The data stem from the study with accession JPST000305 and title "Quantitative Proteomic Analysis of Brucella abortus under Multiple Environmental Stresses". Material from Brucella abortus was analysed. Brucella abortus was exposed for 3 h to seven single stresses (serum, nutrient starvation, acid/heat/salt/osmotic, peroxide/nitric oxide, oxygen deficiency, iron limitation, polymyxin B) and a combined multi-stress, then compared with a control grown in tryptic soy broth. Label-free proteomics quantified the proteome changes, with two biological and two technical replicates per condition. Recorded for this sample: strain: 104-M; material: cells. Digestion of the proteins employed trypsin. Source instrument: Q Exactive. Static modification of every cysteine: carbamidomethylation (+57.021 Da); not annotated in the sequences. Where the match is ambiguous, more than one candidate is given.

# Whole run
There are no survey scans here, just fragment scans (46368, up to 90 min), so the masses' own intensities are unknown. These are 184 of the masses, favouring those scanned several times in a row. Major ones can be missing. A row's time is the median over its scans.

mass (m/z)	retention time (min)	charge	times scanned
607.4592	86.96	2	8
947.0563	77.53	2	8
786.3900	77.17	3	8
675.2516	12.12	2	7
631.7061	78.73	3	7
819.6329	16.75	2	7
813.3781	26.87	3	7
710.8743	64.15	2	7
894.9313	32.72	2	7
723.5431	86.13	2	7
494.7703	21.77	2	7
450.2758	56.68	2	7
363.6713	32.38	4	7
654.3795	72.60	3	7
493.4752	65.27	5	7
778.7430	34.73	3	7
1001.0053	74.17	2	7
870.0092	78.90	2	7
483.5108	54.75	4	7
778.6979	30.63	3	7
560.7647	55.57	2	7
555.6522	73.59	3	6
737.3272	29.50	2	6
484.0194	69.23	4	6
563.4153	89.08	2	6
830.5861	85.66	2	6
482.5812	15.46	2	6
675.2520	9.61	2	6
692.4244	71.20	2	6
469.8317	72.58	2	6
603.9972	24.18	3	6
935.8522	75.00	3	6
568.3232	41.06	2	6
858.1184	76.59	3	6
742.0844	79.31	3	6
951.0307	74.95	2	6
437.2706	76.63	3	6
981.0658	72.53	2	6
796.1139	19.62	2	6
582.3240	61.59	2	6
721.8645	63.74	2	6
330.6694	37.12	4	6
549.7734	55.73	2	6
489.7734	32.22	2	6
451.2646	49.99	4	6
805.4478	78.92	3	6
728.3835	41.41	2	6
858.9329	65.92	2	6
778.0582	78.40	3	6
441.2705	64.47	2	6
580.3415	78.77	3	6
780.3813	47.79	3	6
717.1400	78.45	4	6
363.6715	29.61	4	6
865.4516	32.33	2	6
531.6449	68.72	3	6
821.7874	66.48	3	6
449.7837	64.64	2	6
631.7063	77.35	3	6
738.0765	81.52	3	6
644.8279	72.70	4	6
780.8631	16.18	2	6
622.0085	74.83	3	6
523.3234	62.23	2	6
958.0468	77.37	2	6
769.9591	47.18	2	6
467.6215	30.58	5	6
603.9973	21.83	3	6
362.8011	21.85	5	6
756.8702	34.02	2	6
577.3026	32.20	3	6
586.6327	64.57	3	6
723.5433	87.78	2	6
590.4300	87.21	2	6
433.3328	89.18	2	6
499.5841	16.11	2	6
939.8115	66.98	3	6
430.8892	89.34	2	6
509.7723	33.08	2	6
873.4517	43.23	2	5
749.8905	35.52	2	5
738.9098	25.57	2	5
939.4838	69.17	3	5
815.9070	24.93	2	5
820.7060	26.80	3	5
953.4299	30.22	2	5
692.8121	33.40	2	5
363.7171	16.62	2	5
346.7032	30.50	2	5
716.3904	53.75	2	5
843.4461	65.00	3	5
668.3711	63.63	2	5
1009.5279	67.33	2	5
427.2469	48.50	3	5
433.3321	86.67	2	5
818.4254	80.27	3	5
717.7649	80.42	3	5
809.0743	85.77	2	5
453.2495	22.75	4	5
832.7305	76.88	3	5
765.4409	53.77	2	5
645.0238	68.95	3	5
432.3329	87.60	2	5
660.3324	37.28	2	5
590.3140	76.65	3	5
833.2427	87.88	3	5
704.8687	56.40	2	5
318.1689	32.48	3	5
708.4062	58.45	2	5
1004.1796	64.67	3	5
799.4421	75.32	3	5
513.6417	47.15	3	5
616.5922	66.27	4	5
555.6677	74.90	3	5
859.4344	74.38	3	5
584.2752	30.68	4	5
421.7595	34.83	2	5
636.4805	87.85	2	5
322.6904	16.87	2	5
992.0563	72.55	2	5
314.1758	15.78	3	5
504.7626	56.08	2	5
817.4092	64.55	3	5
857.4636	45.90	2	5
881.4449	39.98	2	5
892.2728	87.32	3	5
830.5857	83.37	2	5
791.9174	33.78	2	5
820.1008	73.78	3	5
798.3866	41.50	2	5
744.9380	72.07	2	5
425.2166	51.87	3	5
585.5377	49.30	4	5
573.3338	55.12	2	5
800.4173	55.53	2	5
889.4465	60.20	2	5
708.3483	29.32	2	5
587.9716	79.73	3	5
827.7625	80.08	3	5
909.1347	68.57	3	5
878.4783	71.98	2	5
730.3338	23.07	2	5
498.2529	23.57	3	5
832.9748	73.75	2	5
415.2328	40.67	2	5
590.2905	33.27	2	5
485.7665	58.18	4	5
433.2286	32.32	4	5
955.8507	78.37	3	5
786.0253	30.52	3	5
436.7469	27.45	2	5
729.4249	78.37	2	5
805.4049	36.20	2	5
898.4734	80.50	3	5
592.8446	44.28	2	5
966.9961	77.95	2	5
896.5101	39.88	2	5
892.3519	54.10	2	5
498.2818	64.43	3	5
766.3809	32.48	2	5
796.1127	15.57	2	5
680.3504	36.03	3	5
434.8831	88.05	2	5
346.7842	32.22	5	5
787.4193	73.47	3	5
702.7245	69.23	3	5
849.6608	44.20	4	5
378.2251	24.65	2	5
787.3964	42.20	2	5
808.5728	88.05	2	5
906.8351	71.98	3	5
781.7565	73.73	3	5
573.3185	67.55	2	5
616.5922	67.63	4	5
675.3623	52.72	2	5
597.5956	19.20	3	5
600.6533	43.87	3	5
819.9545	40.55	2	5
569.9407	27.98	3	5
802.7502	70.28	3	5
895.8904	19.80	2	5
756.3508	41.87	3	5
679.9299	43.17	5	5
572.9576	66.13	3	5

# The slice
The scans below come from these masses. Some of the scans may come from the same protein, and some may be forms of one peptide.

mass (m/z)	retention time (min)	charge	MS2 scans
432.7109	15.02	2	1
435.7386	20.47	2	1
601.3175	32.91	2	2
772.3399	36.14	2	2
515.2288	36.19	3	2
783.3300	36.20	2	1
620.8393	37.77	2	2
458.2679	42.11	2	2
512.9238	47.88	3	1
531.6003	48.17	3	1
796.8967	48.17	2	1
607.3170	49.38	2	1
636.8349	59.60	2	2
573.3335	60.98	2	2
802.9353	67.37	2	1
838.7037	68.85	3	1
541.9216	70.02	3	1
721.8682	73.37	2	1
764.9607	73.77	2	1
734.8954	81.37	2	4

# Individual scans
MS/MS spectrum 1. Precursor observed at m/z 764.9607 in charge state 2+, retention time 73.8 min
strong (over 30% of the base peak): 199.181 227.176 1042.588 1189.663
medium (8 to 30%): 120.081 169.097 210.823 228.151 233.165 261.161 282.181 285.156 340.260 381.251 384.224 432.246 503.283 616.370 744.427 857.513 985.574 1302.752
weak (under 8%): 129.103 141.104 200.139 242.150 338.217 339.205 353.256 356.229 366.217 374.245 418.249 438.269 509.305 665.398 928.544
Putative peptide: LLLFGGAIQLAGEVK
Conf.: 0.99
Lower-ranked matches: none in contention
Assignments:
- 120.081: F immonium
- 129.103: y1-H2O
- 199.181: a2
- 227.176: b2
- 233.165: LF-CO internal
- 242.150: IQ internal
- 261.161: LF internal
- 340.260: b3
- 374.245: LLF internal
- 432.246: y4
- 503.283: y5
- 616.370: y6
- 744.427: y7
- 857.513: y8
- 928.544: y9
- 985.574: y10
- 1042.588: y11
- 1189.663: y12
- 1302.752: y13

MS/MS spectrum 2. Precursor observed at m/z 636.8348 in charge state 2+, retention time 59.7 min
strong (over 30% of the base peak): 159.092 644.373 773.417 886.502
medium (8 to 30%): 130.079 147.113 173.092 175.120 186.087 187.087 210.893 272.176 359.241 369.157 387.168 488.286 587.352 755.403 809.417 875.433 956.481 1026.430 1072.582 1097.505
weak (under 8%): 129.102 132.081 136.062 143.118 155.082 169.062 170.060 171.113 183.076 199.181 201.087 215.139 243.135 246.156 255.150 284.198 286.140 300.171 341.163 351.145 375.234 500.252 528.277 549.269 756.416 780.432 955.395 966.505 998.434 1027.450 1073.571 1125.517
Putative peptide: EAWLEGVELAR
Conf.: 0.99
Lower-ranked matches: none in contention
Assignments:
- 159.092: W immonium
- 173.092: a2
- 175.120: y1
- 183.076: b2-H2O
- 201.087: b2
- 215.139: LE-CO internal
- 243.135: LE internal
- 246.156: y2
- 272.176: WL-CO internal
- 286.140: EGV internal
- 300.171: WL internal
- 359.241: y3
- 369.157: b3-H2O
- 387.168: b3
- 488.286: y4
- 500.252: b4
- 528.277: y9-NH3++
- 587.352: y5
- 644.373: y6
- 755.403: y7-H2O
- 773.417: y7
- 886.502: y8
- 1072.582: y9

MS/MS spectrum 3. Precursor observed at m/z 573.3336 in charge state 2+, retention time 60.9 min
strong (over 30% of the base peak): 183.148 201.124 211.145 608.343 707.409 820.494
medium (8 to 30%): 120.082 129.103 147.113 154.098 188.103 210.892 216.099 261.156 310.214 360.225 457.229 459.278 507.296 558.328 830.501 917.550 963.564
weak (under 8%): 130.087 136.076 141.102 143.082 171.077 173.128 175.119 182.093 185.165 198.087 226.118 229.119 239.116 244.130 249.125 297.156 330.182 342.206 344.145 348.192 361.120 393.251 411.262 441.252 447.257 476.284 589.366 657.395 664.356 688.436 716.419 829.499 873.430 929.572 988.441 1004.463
Putative peptide: DIPIVTFVNK
Conf.: 0.99
Lower-ranked matches: none in contention
Assignments:
- 120.082: F immonium
- 129.103: y1-H2O
- 130.087: y1-NH3
- 147.113: y1
- 183.148: IP-CO internal
- 201.124: a2
- 211.145: IP internal
- 229.119: b2
- 244.130: y2-NH3
- 249.125: TF internal
- 261.156: y2
- 310.214: PIV internal
- 330.182: VTF-H2O internal
- 348.192: VTF internal
- 360.225: y3
- 411.262: PIVT internal
- 459.278: y8++
- 507.296: y4
- 558.328: PIVTF internal
- 608.343: y5
- 657.395: PIVTFV internal
- 707.409: y6
- 820.494: y7
- 917.550: y8

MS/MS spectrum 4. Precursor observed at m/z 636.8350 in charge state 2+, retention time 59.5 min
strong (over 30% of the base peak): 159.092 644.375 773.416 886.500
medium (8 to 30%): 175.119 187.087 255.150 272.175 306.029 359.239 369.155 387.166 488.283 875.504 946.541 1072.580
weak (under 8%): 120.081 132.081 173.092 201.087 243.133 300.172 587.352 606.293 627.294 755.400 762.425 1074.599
Same precursor as scan 2 and at about the same time. The peaks in common include scan 2's y1, y3, y4, y5, y6, y7, y8 and y9.
Putative peptide: EAWLEGVELAR
Conf.: 0.99
Lower-ranked matches: none in contention
Assignments:
- 159.092: W immonium
- 173.092: a2
- 175.119: y1
- 201.087: b2
- 243.133: LE internal
- 272.175: WL-CO internal
- 300.172: WL internal
- 359.239: y3
- 369.155: b3-H2O
- 387.166: b3
- 488.283: y4
- 587.352: y5
- 644.375: y6
- 755.400: y7-H2O
- 773.416: y7
- 886.500: y8
- 1072.580: y9

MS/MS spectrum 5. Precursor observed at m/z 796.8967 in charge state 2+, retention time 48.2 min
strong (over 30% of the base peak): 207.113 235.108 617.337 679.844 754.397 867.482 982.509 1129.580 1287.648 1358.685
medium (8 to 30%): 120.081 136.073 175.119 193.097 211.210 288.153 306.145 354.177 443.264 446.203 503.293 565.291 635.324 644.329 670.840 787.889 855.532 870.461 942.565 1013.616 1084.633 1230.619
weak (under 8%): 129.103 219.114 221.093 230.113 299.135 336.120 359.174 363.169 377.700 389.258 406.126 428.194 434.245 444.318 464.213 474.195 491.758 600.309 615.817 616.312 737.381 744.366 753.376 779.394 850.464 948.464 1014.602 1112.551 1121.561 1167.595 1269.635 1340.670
Putative peptide: SFAGTFDLHNNTLR
Conf.: 0.99
Lower-ranked matches: none in contention
Assignments:
- 120.081: F immonium
- 175.119: y1
- 207.113: a2
- 219.114: FA internal
- 230.113: AGT internal
- 235.108: b2
- 306.145: b3
- 363.169: b4
- 434.245: y7++
- 446.203: b5-H2O
- 464.213: b5
- 491.758: y8++
- 503.293: y4
- 565.291: y9++
- 600.309: y5-NH3
- 615.817: y10++
- 617.337: y5
- 635.324: y11-H2O++
- 644.329: y11++
- 670.840: y12-H2O++
- 679.844: y12++
- 744.366: y13-H2O++
- 753.376: y13++
- 754.397: y6
- 787.889: precursor-H2O++
- 850.464: y7-NH3
- 867.482: y7
- 982.509: y8
- 1112.551: y9-NH3
- 1129.580: y9
- 1230.619: y10
- 1269.635: y11-H2O
- 1287.648: y11
- 1340.670: y12-H2O
- 1358.685: y12

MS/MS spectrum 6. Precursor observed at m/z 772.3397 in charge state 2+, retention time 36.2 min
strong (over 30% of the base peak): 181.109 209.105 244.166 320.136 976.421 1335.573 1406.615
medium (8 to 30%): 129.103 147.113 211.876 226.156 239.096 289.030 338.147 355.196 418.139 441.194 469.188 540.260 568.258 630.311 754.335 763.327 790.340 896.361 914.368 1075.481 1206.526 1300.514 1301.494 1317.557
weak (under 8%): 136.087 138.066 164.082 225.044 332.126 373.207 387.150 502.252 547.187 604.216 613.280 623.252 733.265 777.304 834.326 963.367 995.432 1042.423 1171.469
Putative peptide: HAEMVWCQEEPK
Conf.: 0.99
Lower-ranked matches: none in contention
Assignments:
- 129.103: y1-H2O
- 147.113: y1
- 181.109: a2
- 209.105: b2
- 226.156: y2-H2O
- 244.166: y2
- 320.136: b3-H2O
- 332.126: AEM internal
- 338.147: b3
- 355.196: y3-H2O
- 373.207: y3
- 387.150: QEE internal
- 418.139: CQE internal
- 441.194: a4
- 469.188: b4
- 502.252: y4
- 540.260: a5
- 547.187: CQEE internal
- 568.258: b5
- 604.216: WCQE internal
- 613.280: y5-NH3
- 630.311: y5
- 754.335: b6
- 763.327: precursor-H2O++
- 790.340: y6
- 896.361: b7-H2O
- 914.368: b7
- 976.421: y7
- 1042.423: b8
- 1075.481: y8
- 1171.469: b9
- 1206.526: y9
- 1300.514: b10
- 1317.557: y10-H2O
- 1335.573: y10
- 1406.615: y11

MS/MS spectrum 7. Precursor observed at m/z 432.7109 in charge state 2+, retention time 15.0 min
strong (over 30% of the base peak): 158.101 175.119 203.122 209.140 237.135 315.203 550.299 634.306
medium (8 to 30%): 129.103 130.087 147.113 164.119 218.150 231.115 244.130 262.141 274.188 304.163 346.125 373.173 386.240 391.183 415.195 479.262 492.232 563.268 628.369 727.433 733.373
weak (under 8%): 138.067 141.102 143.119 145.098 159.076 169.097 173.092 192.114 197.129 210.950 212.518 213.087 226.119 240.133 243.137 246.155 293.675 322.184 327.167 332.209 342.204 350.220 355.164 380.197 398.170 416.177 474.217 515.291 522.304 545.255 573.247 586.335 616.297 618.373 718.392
Putative peptide: MVAATEDK
Conf.: 0.99
Lower-ranked matches: none in contention
Assignments:
- 129.103: y1-H2O
- 130.087: y1-NH3
- 145.098: AT-CO internal
- 147.113: y1
- 173.092: AT internal
- 203.122: a2
- 231.115: b2
- 244.130: y2-H2O
- 262.141: y2
- 346.125: TED internal
- 373.173: y3-H2O
- 391.183: y3
- 474.217: y4-H2O
- 492.232: y4
- 545.255: y5-H2O
- 563.268: y5
- 616.297: y6-H2O
- 634.306: y6
- 733.373: y7

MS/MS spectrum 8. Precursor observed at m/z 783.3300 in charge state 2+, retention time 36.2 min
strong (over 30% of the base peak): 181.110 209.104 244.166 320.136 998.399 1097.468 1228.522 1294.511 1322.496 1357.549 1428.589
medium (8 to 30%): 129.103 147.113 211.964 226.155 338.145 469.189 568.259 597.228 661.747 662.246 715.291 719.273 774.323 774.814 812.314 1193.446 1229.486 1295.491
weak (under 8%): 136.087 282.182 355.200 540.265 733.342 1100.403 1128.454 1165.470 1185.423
Compared with scan 6, the neutral mass is about 21.98 Da heavier. Shared peaks include that scan's b2, b3, b4, b5, y1 and y2. Moved by the same mass: that scan's b9 to 1193.446, b10 to 1322.496, y6 to 812.314, y7 to 998.399, y8 to 1097.468.
Putative peptide: HAEMVWCQEEPK, carrying a sodium ion in place of a proton (+21.982 Da) at an undetermined site
Conf.: 0.90
Lower-ranked matches: none in contention
Assignments:
- 129.103: y1-H2O
- 147.113: y1
- 181.110: a2
- 209.104: b2
- 226.155: y2-H2O
- 244.166: y2
- 320.136: b3-H2O
- 338.145: b3
- 355.200: y3-H2O
- 469.189: b4
- 568.259: b5
- 597.228: b9++
- 661.747: b10++
- 662.246: b10++ iso1
- 774.323: precursor-H2O++
- 774.814: precursor-NH3++
- 812.314: y6
- 998.399: y7
- 1097.468: y8
- 1193.446: b9
- 1228.522: y9
- 1322.496: b10
- 1357.549: y10
- 1428.589: y11

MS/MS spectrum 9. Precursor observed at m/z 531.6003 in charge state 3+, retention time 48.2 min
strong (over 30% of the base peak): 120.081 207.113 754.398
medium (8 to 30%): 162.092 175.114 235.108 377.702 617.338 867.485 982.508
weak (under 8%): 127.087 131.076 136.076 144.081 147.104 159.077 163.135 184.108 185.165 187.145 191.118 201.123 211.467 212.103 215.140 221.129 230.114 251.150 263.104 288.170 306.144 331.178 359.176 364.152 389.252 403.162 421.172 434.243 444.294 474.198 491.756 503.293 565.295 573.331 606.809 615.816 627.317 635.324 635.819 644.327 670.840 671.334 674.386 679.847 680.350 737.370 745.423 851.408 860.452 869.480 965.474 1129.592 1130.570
Same neutral mass as scan 5, at another charge and at about the same time. The peaks in common include scan 5's y7, y7++, y8, y8++, y9++, y10++, y11++ and y12++.
Putative peptide: SFAGTFDLHNNTLR
Conf.: 0.99
Lower-ranked matches: none in contention
Assignments:
- 120.081: F immonium
- 159.077: GT internal
- 187.145: TL-CO internal
- 207.113: a2
- 212.103: AGT-H2O internal
- 215.140: TL internal
- 230.114: AGT internal
- 235.108: b2
- 251.150: LH internal
- 263.104: FD internal
- 306.144: b3
- 364.152: TFD internal
- 377.702: y6++
- 389.252: y3
- 421.172: GTFD internal
- 434.243: y7++
- 491.756: y8++
- 503.293: y4
- 565.295: y9++
- 606.809: y10-H2O++
- 615.816: y10++
- 617.338: y5
- 635.324: y11-H2O++
- 635.819: y11-NH3++
- 644.327: y11++
- 670.840: y12-H2O++
- 671.334: y12-NH3++
- 679.847: y12++
- 680.350: y12++ iso1
- 737.370: y6-NH3
- 754.398: y6
- 867.485: y7
- 965.474: y8-NH3
- 982.508: y8

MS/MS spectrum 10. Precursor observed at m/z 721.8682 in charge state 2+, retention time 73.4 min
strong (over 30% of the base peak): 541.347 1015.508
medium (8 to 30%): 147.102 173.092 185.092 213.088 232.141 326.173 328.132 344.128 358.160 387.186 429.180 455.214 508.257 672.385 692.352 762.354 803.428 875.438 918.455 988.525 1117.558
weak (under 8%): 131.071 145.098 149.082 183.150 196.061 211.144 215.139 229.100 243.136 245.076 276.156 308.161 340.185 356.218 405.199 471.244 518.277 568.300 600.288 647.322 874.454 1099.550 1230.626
Putative peptide: DPLEILDEIEEK
Conf.: 0.99
Lower-ranked matches: none in contention
Assignments:
- 185.092: a2
- 213.088: b2
- 276.156: y2
- 308.161: b3-H2O
- 326.173: b3
- 340.185: PLE internal
- 356.218: LEI internal
- 358.160: LDE internal
- 387.186: y3-H2O
- 405.199: y3
- 455.214: b4
- 471.244: EILD internal
- 518.277: y4
- 568.300: b5
- 647.322: y5
- 762.354: y6
- 875.438: y7
- 988.525: y8
- 1099.550: y9-H2O
- 1117.558: y9

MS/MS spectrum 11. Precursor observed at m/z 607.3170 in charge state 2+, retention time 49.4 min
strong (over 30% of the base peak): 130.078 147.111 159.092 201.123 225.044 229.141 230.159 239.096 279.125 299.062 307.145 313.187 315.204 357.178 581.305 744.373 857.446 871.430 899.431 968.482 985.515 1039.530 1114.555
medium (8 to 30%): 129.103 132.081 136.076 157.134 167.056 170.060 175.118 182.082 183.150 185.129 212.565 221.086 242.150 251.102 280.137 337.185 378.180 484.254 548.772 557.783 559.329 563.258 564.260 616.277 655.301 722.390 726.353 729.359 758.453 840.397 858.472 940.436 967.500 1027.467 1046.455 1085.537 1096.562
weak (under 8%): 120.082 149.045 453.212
Putative peptide: no confident match

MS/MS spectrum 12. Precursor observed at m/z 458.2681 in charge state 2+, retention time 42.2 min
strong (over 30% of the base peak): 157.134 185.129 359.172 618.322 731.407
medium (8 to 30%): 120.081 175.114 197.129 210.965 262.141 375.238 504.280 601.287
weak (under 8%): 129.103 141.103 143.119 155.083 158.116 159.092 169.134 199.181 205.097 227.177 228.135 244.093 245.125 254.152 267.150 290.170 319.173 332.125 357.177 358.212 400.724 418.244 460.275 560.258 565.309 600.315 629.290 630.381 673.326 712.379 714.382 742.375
Putative peptide: ALINELSR
Conf.: 0.99
Lower-ranked matches: none in contention
Assignments:
- 157.134: a2
- 185.129: b2
- 199.181: LI-CO internal
- 227.177: LI internal
- 228.135: IN internal
- 244.093: NE internal
- 245.125: y2-NH3
- 357.177: INE internal
- 358.212: y3-NH3
- 375.238: y3
- 504.280: y4
- 600.315: y5-H2O
- 618.322: y5
- 714.382: y6-NH3
- 731.407: y6

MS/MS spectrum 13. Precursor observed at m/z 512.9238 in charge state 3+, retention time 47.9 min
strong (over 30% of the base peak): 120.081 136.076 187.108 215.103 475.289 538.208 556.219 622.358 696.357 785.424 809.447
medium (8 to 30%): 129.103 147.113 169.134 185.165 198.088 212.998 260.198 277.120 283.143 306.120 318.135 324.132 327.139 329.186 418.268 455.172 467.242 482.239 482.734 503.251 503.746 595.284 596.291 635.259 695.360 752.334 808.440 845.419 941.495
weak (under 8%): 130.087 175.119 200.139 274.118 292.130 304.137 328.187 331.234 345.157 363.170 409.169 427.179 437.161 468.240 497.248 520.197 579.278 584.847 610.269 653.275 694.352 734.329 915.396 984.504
Putative peptide: EGHMTPVYFGSALK
Conf.: 0.99
Lower-ranked matches: none in contention
Assignments:
- 120.081: F immonium
- 129.103: y1-H2O
- 130.087: y1-NH3
- 136.076: Y immonium
- 147.113: y1
- 260.198: y2
- 274.118: FGS-H2O internal
- 292.130: FGS internal
- 306.120: b3-H2O
- 318.135: b6-H2O++
- 324.132: b3
- 327.139: b6++
- 329.186: GSAL internal
- 331.234: y3
- 363.170: FGSA internal
- 418.268: y4
- 427.179: a4
- 437.161: b4-H2O
- 455.172: b4
- 475.289: y5
- 538.208: b5-H2O
- 556.219: b5
- 622.358: y6
- 635.259: b6-H2O
- 653.275: b6
- 695.360: y13-H2O++
- 734.329: b7-H2O
- 752.334: b7
- 785.424: y7
- 915.396: b8

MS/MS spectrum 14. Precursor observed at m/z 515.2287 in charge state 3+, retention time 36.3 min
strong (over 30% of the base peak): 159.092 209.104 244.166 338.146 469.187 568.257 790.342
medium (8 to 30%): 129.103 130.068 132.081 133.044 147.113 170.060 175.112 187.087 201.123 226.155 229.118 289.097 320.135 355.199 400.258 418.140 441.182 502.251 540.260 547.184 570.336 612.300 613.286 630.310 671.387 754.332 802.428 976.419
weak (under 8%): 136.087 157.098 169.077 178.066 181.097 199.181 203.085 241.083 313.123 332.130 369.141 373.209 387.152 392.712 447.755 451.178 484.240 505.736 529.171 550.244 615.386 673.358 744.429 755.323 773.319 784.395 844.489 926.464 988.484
The same neutral mass as scan 6, in a different charge state and at about the same time. The peaks in common include scan 6's b6, y1, y2, y3, y4, y5, y6 and y7.
Putative peptide: HAEMVWCQEEPK
Conf.: 0.99
Lower-ranked matches: none in contention
Assignments:
- 129.103: y1-H2O
- 133.044: C(cam) immonium
- 147.113: y1
- 159.092: W immonium
- 209.104: b2
- 226.155: y2-H2O
- 244.166: y2
- 289.097: CQ internal
- 320.135: b3-H2O
- 332.130: AEM internal
- 338.146: b3
- 355.199: y3-H2O
- 369.141: QEE-H2O internal
- 373.209: y3
- 387.152: QEE internal
- 418.140: CQE internal
- 451.178: b4-H2O
- 469.187: b4
- 484.240: y4-H2O
- 502.251: y4
- 540.260: a5
- 547.184: CQEE internal
- 550.244: b5-H2O
- 568.257: b5
- 612.300: y5-H2O
- 613.286: y5-NH3
- 630.310: y5
- 754.332: b6
- 773.319: y6-NH3
- 790.342: y6
- 976.419: y7

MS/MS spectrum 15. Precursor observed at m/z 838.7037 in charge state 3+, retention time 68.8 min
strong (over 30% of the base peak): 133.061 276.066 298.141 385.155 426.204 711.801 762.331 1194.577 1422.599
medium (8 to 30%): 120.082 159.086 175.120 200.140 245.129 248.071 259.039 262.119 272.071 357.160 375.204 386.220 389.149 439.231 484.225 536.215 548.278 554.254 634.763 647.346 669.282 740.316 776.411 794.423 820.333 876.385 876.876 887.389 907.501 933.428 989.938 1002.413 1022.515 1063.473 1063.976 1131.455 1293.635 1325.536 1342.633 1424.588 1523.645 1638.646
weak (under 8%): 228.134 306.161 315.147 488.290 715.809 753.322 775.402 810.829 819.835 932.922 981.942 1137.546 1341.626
Putative peptide: DCIFNLLDTPGHEDFADDTYR
Conf.: 0.99
Lower-ranked matches: none in contention
Assignments:
- 120.082: F immonium
- 175.120: y1
- 200.140: NL-CO internal
- 228.134: NL internal
- 248.071: a2
- 262.119: FN internal
- 276.066: b2
- 375.204: IFN internal
- 389.149: b3
- 439.231: y3
- 488.290: IFNL internal
- 536.215: b4
- 554.254: y4
- 634.763: y10++
- 669.282: y5
- 711.801: y12++
- 740.316: y6
- 753.322: y13-H2O++
- 762.331: y13++
- 810.829: y14-H2O++
- 819.835: y14++
- 820.333: y14++ iso1
- 876.385: y15++
- 887.389: y7
- 932.922: y16++
- 933.428: y16++ iso1
- 989.938: y17++
- 1002.413: y8
- 1063.473: y18++
- 1063.976: y18++ iso1
- 1131.455: y9
- 1325.536: y11
- 1422.599: y12
- 1523.645: y13
- 1638.646: y14

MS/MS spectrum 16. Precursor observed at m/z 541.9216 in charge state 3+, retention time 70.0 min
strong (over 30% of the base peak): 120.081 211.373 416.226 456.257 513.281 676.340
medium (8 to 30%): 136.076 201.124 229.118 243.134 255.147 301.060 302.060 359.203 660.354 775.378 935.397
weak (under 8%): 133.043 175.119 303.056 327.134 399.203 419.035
Putative peptide: DLIEAFCDFGPSPR
Conf.: 0.99
Lower-ranked matches: none in contention
Assignments:
- 120.081: F immonium
- 133.043: C(cam) immonium
- 175.119: y1
- 201.124: a2
- 229.118: b2
- 243.134: IE internal
- 255.147: y2-NH3
- 359.203: y3
- 456.257: y4
- 513.281: y5
- 660.354: y6
- 775.378: y7
- 935.397: y8

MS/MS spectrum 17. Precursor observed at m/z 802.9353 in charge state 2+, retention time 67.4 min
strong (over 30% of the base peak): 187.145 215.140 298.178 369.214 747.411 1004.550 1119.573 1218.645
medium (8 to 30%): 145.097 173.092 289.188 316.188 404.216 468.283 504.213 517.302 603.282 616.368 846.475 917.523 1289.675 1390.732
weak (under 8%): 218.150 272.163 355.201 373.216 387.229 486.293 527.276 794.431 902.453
Putative peptide: TLTAVDSAVMVIDAAK
Conf.: 0.99
Lower-ranked matches: none in contention
Assignments:
- 145.097: TA-CO internal
- 173.092: TA internal
- 187.145: a2
- 215.140: b2
- 218.150: y2
- 272.163: y3-NH3
- 289.188: y3
- 298.178: b3-H2O
- 316.188: b3
- 369.214: b4-H2O
- 387.229: b4
- 404.216: y4
- 468.283: b5-H2O
- 486.293: b5
- 517.302: y5
- 616.368: y6
- 747.411: y7
- 794.431: precursor-NH3++
- 846.475: y8
- 917.523: y9
- 1004.550: y10
- 1119.573: y11
- 1218.645: y12
- 1289.675: y13
- 1390.732: y14

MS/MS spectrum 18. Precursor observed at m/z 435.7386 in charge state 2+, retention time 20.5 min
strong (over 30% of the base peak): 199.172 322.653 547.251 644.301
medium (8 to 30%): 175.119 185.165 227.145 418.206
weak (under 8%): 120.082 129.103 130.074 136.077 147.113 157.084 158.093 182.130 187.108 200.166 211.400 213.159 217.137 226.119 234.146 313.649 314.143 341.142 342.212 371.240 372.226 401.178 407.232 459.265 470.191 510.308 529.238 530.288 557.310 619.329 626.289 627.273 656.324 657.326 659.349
Putative peptide: LLPENER
Conf.: 0.99
Lower-ranked matches: none in contention
Assignments:
- 158.093: y1-NH3
- 175.119: y1
- 313.649: y5-H2O++
- 314.143: y5-NH3++
- 322.653: y5++
- 401.178: y3-NH3
- 418.206: y3
- 470.191: PENE internal
- 529.238: y4-H2O
- 547.251: y4
- 626.289: y5-H2O
- 627.273: y5-NH3
- 644.301: y5

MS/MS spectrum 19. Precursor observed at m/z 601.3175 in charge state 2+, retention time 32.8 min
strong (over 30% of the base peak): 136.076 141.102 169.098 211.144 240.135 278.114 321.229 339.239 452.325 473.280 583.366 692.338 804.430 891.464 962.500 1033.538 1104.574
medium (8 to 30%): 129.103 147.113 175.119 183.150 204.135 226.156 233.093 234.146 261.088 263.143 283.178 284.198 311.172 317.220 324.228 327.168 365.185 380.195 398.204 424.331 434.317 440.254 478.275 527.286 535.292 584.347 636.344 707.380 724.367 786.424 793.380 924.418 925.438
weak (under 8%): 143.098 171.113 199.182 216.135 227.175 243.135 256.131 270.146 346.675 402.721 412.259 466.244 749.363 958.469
Putative peptide: PAAASPATGLMSK
Conf.: 0.99
Lower-ranked matches: none in contention
Assignments:
- 129.103: y1-H2O
- 141.102: a2
- 147.113: y1
- 169.098: b2
- 171.113: GL internal
- 216.135: y2-H2O
- 234.146: y2
- 240.135: b3
- 256.131: ASP internal
- 270.146: PAT internal
- 283.178: a4
- 311.172: b4
- 327.168: AASP internal
- 365.185: y3
- 380.195: b5-H2O
- 398.204: b5
- 402.721: y8++
- 440.254: PATGL internal
- 478.275: y4
- 535.292: y5
- 636.344: y6
- 707.380: y7
- 724.367: b9
- 786.424: y8-H2O
- 804.430: y8
- 891.464: y9
- 962.500: y10
- 1033.538: y11
- 1104.574: y12

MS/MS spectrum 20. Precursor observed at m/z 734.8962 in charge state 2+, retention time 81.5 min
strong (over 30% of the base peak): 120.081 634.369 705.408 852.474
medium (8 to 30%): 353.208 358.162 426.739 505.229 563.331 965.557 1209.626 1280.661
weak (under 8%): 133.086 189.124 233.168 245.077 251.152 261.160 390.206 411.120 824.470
Putative peptide: HLAQLAAFLEDALG
Conf.: 0.99
Lower-ranked matches: none in contention
Assignments:
- 120.081: F immonium
- 189.124: y2
- 245.077: ED internal
- 251.152: b2
- 261.160: FL internal
- 353.208: b7++
- 358.162: LED internal
- 390.206: FLE internal
- 426.739: b8++
- 505.229: FLED internal
- 563.331: b5
- 634.369: b6
- 705.408: b7
- 852.474: b8
- 965.557: b9
- 1209.626: b11
- 1280.661: b12

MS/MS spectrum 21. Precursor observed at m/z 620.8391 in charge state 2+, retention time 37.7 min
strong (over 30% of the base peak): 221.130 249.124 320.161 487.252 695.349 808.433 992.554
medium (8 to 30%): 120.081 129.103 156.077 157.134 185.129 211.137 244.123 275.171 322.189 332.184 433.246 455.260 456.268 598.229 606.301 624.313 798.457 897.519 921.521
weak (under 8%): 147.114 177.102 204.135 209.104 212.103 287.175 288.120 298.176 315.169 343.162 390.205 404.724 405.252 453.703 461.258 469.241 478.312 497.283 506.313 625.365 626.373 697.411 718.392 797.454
Putative peptide: TFAIIAHPDAGK
Conf.: 0.99
Lower-ranked matches: none in contention
Assignments:
- 120.081: F immonium
- 129.103: y1-H2O
- 147.114: y1
- 157.134: AI-CO internal
- 185.129: AI internal
- 204.135: y2
- 209.104: AH internal
- 221.130: a2
- 249.124: b2
- 275.171: y3
- 320.161: b3
- 322.189: IAH internal
- 390.205: y4
- 404.724: y8++
- 405.252: a4
- 433.246: b4
- 461.258: y9++
- 469.241: y5-H2O
- 487.252: y5
- 606.301: y6-H2O
- 624.313: y6
- 695.349: y7
- 808.433: y8
- 921.521: y9
- 992.554: y10
Likely also present: GGEVVTAGLPNPK (2+, m/z 619.84): b4 343.162, y4 455.260, y6 625.365, y8 797.454

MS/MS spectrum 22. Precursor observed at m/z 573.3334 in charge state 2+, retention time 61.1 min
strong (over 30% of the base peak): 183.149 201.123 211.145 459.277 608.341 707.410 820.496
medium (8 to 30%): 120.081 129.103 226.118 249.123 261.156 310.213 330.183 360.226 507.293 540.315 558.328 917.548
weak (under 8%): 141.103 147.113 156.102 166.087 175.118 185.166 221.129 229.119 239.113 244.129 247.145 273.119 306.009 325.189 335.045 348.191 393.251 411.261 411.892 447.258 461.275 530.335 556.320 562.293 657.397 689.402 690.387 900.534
The same precursor as scan 3 and at about the same time. Shared peaks include that scan's y2, y3, y4, y5, y6, y7, y8 and y8++.
Putative peptide: DIPIVTFVNK
Conf.: 0.99
Lower-ranked matches: none in contention
Assignments:
- 120.081: F immonium
- 129.103: y1-H2O
- 147.113: y1
- 183.149: IP-CO internal
- 201.123: a2
- 211.145: IP internal
- 221.129: TF-CO internal
- 229.119: b2
- 244.129: y2-NH3
- 247.145: FV internal
- 249.123: TF internal
- 261.156: y2
- 310.213: PIV internal
- 330.183: VTF-H2O internal
- 348.191: VTF internal
- 360.226: y3
- 411.261: PIVT internal
- 447.258: VTFV internal
- 459.277: y8++
- 461.275: IVTF internal
- 507.293: y4
- 558.328: PIVTF internal
- 608.341: y5
- 657.397: PIVTFV internal
- 689.402: y6-H2O
- 690.387: y6-NH3
- 707.410: y6
- 820.496: y7
- 917.548: y8

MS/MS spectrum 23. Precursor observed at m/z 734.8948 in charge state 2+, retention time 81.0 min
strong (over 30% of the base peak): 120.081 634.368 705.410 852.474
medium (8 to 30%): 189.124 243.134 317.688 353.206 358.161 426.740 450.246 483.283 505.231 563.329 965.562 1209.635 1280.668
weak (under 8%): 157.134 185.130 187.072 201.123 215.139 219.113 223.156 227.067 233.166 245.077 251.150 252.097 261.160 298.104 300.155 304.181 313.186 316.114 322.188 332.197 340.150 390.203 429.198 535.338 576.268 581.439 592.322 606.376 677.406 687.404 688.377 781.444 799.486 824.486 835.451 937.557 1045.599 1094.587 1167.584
Same precursor as scan 20 and at about the same time. Recurring here: that scan's b7, b7++, b8, b8++, b9, b11, b12 and y2.
Putative peptide: HLAQLAAFLEDALG
Conf.: 0.99
Lower-ranked matches: none in contention
Assignments:
- 120.081: F immonium
- 157.134: LA-CO internal
- 185.130: LA internal
- 187.072: DA internal
- 189.124: y2
- 215.139: LE-CO internal
- 219.113: AF internal
- 223.156: a2
- 227.067: ED-H2O internal
- 233.166: FL-CO internal
- 243.134: LE internal
- 245.077: ED internal
- 251.150: b2
- 261.160: FL internal
- 298.104: EDA-H2O internal
- 300.155: DAL internal
- 304.181: b3-H2O
- 313.186: LAQ internal
- 316.114: EDA internal
- 322.188: b3
- 332.197: AFL internal
- 340.150: LED-H2O internal
- 353.206: b7++
- 358.161: LED internal
- 390.203: FLE internal
- 426.740: b8++
- 429.198: LEDA internal
- 450.246: b4
- 483.283: b9++
- 505.231: FLED internal
- 535.338: a5
- 563.329: b5
- 606.376: a6
- 634.368: b6
- 677.406: a7
- 688.377: b7-NH3
- 705.410: b7
- 835.451: b8-NH3
- 852.474: b8
- 937.557: a9
- 965.562: b9
- 1209.635: b11
- 1280.668: b12

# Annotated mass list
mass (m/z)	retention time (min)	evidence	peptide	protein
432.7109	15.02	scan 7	MVAATEDK	prfC
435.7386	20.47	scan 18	LLPENER	prfC
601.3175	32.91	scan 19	PAAASPATGLMSK	sucA
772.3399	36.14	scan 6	HAEMVWCQEEPK	sucA
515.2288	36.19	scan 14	HAEMVWCQEEPK	sucA
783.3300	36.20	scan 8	HAEMVWCQEEPK, carrying a sodium ion in place of a proton (+21.982 Da) at an undetermined site	sucA
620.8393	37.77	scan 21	TFAIIAHPDAGK	prfC
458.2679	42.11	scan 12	ALINELSR	sucA
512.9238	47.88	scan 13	EGHMTPVYFGSALK	prfC
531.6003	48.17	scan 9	SFAGTFDLHNNTLR	prfC
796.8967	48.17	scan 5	SFAGTFDLHNNTLR	prfC
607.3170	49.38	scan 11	unknown	-
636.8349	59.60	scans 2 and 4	EAWLEGVELAR	prfC
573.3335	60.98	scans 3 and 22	DIPIVTFVNK	prfC
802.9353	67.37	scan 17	TLTAVDSAVMVIDAAK	prfC
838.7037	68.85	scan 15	DCIFNLLDTPGHEDFADDTYR	prfC
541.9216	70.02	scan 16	DLIEAFCDFGPSPR	prfC
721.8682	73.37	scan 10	DPLEILDEIEEK	prfC
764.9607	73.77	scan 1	LLLFGGAIQLAGEVK	prfC
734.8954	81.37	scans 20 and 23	HLAQLAAFLEDALG	sucA

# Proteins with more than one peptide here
- Scans 1, 2, 3, 4, 5, 7, 9, 10, 13, 15, 16, 17, 18, 21 and 22: 12 peptides of Peptide chain release factor 3 (prfC, Q576Q3). These scans cover residues 12-23, 30-44, 78-114, 131-140, 147-158, 175-188, 208-225, 238-251, 257-270 and 278-285 of its 525 residues.
- Scans 6, 8, 12, 14, 19, 20 and 23: 4 peptides of 2-oxoglutarate dehydrogenase E1 component (sucA, Q57AX5). These scans cover residues 925-932, 935-946 and 978-1004 of its 1004 residues.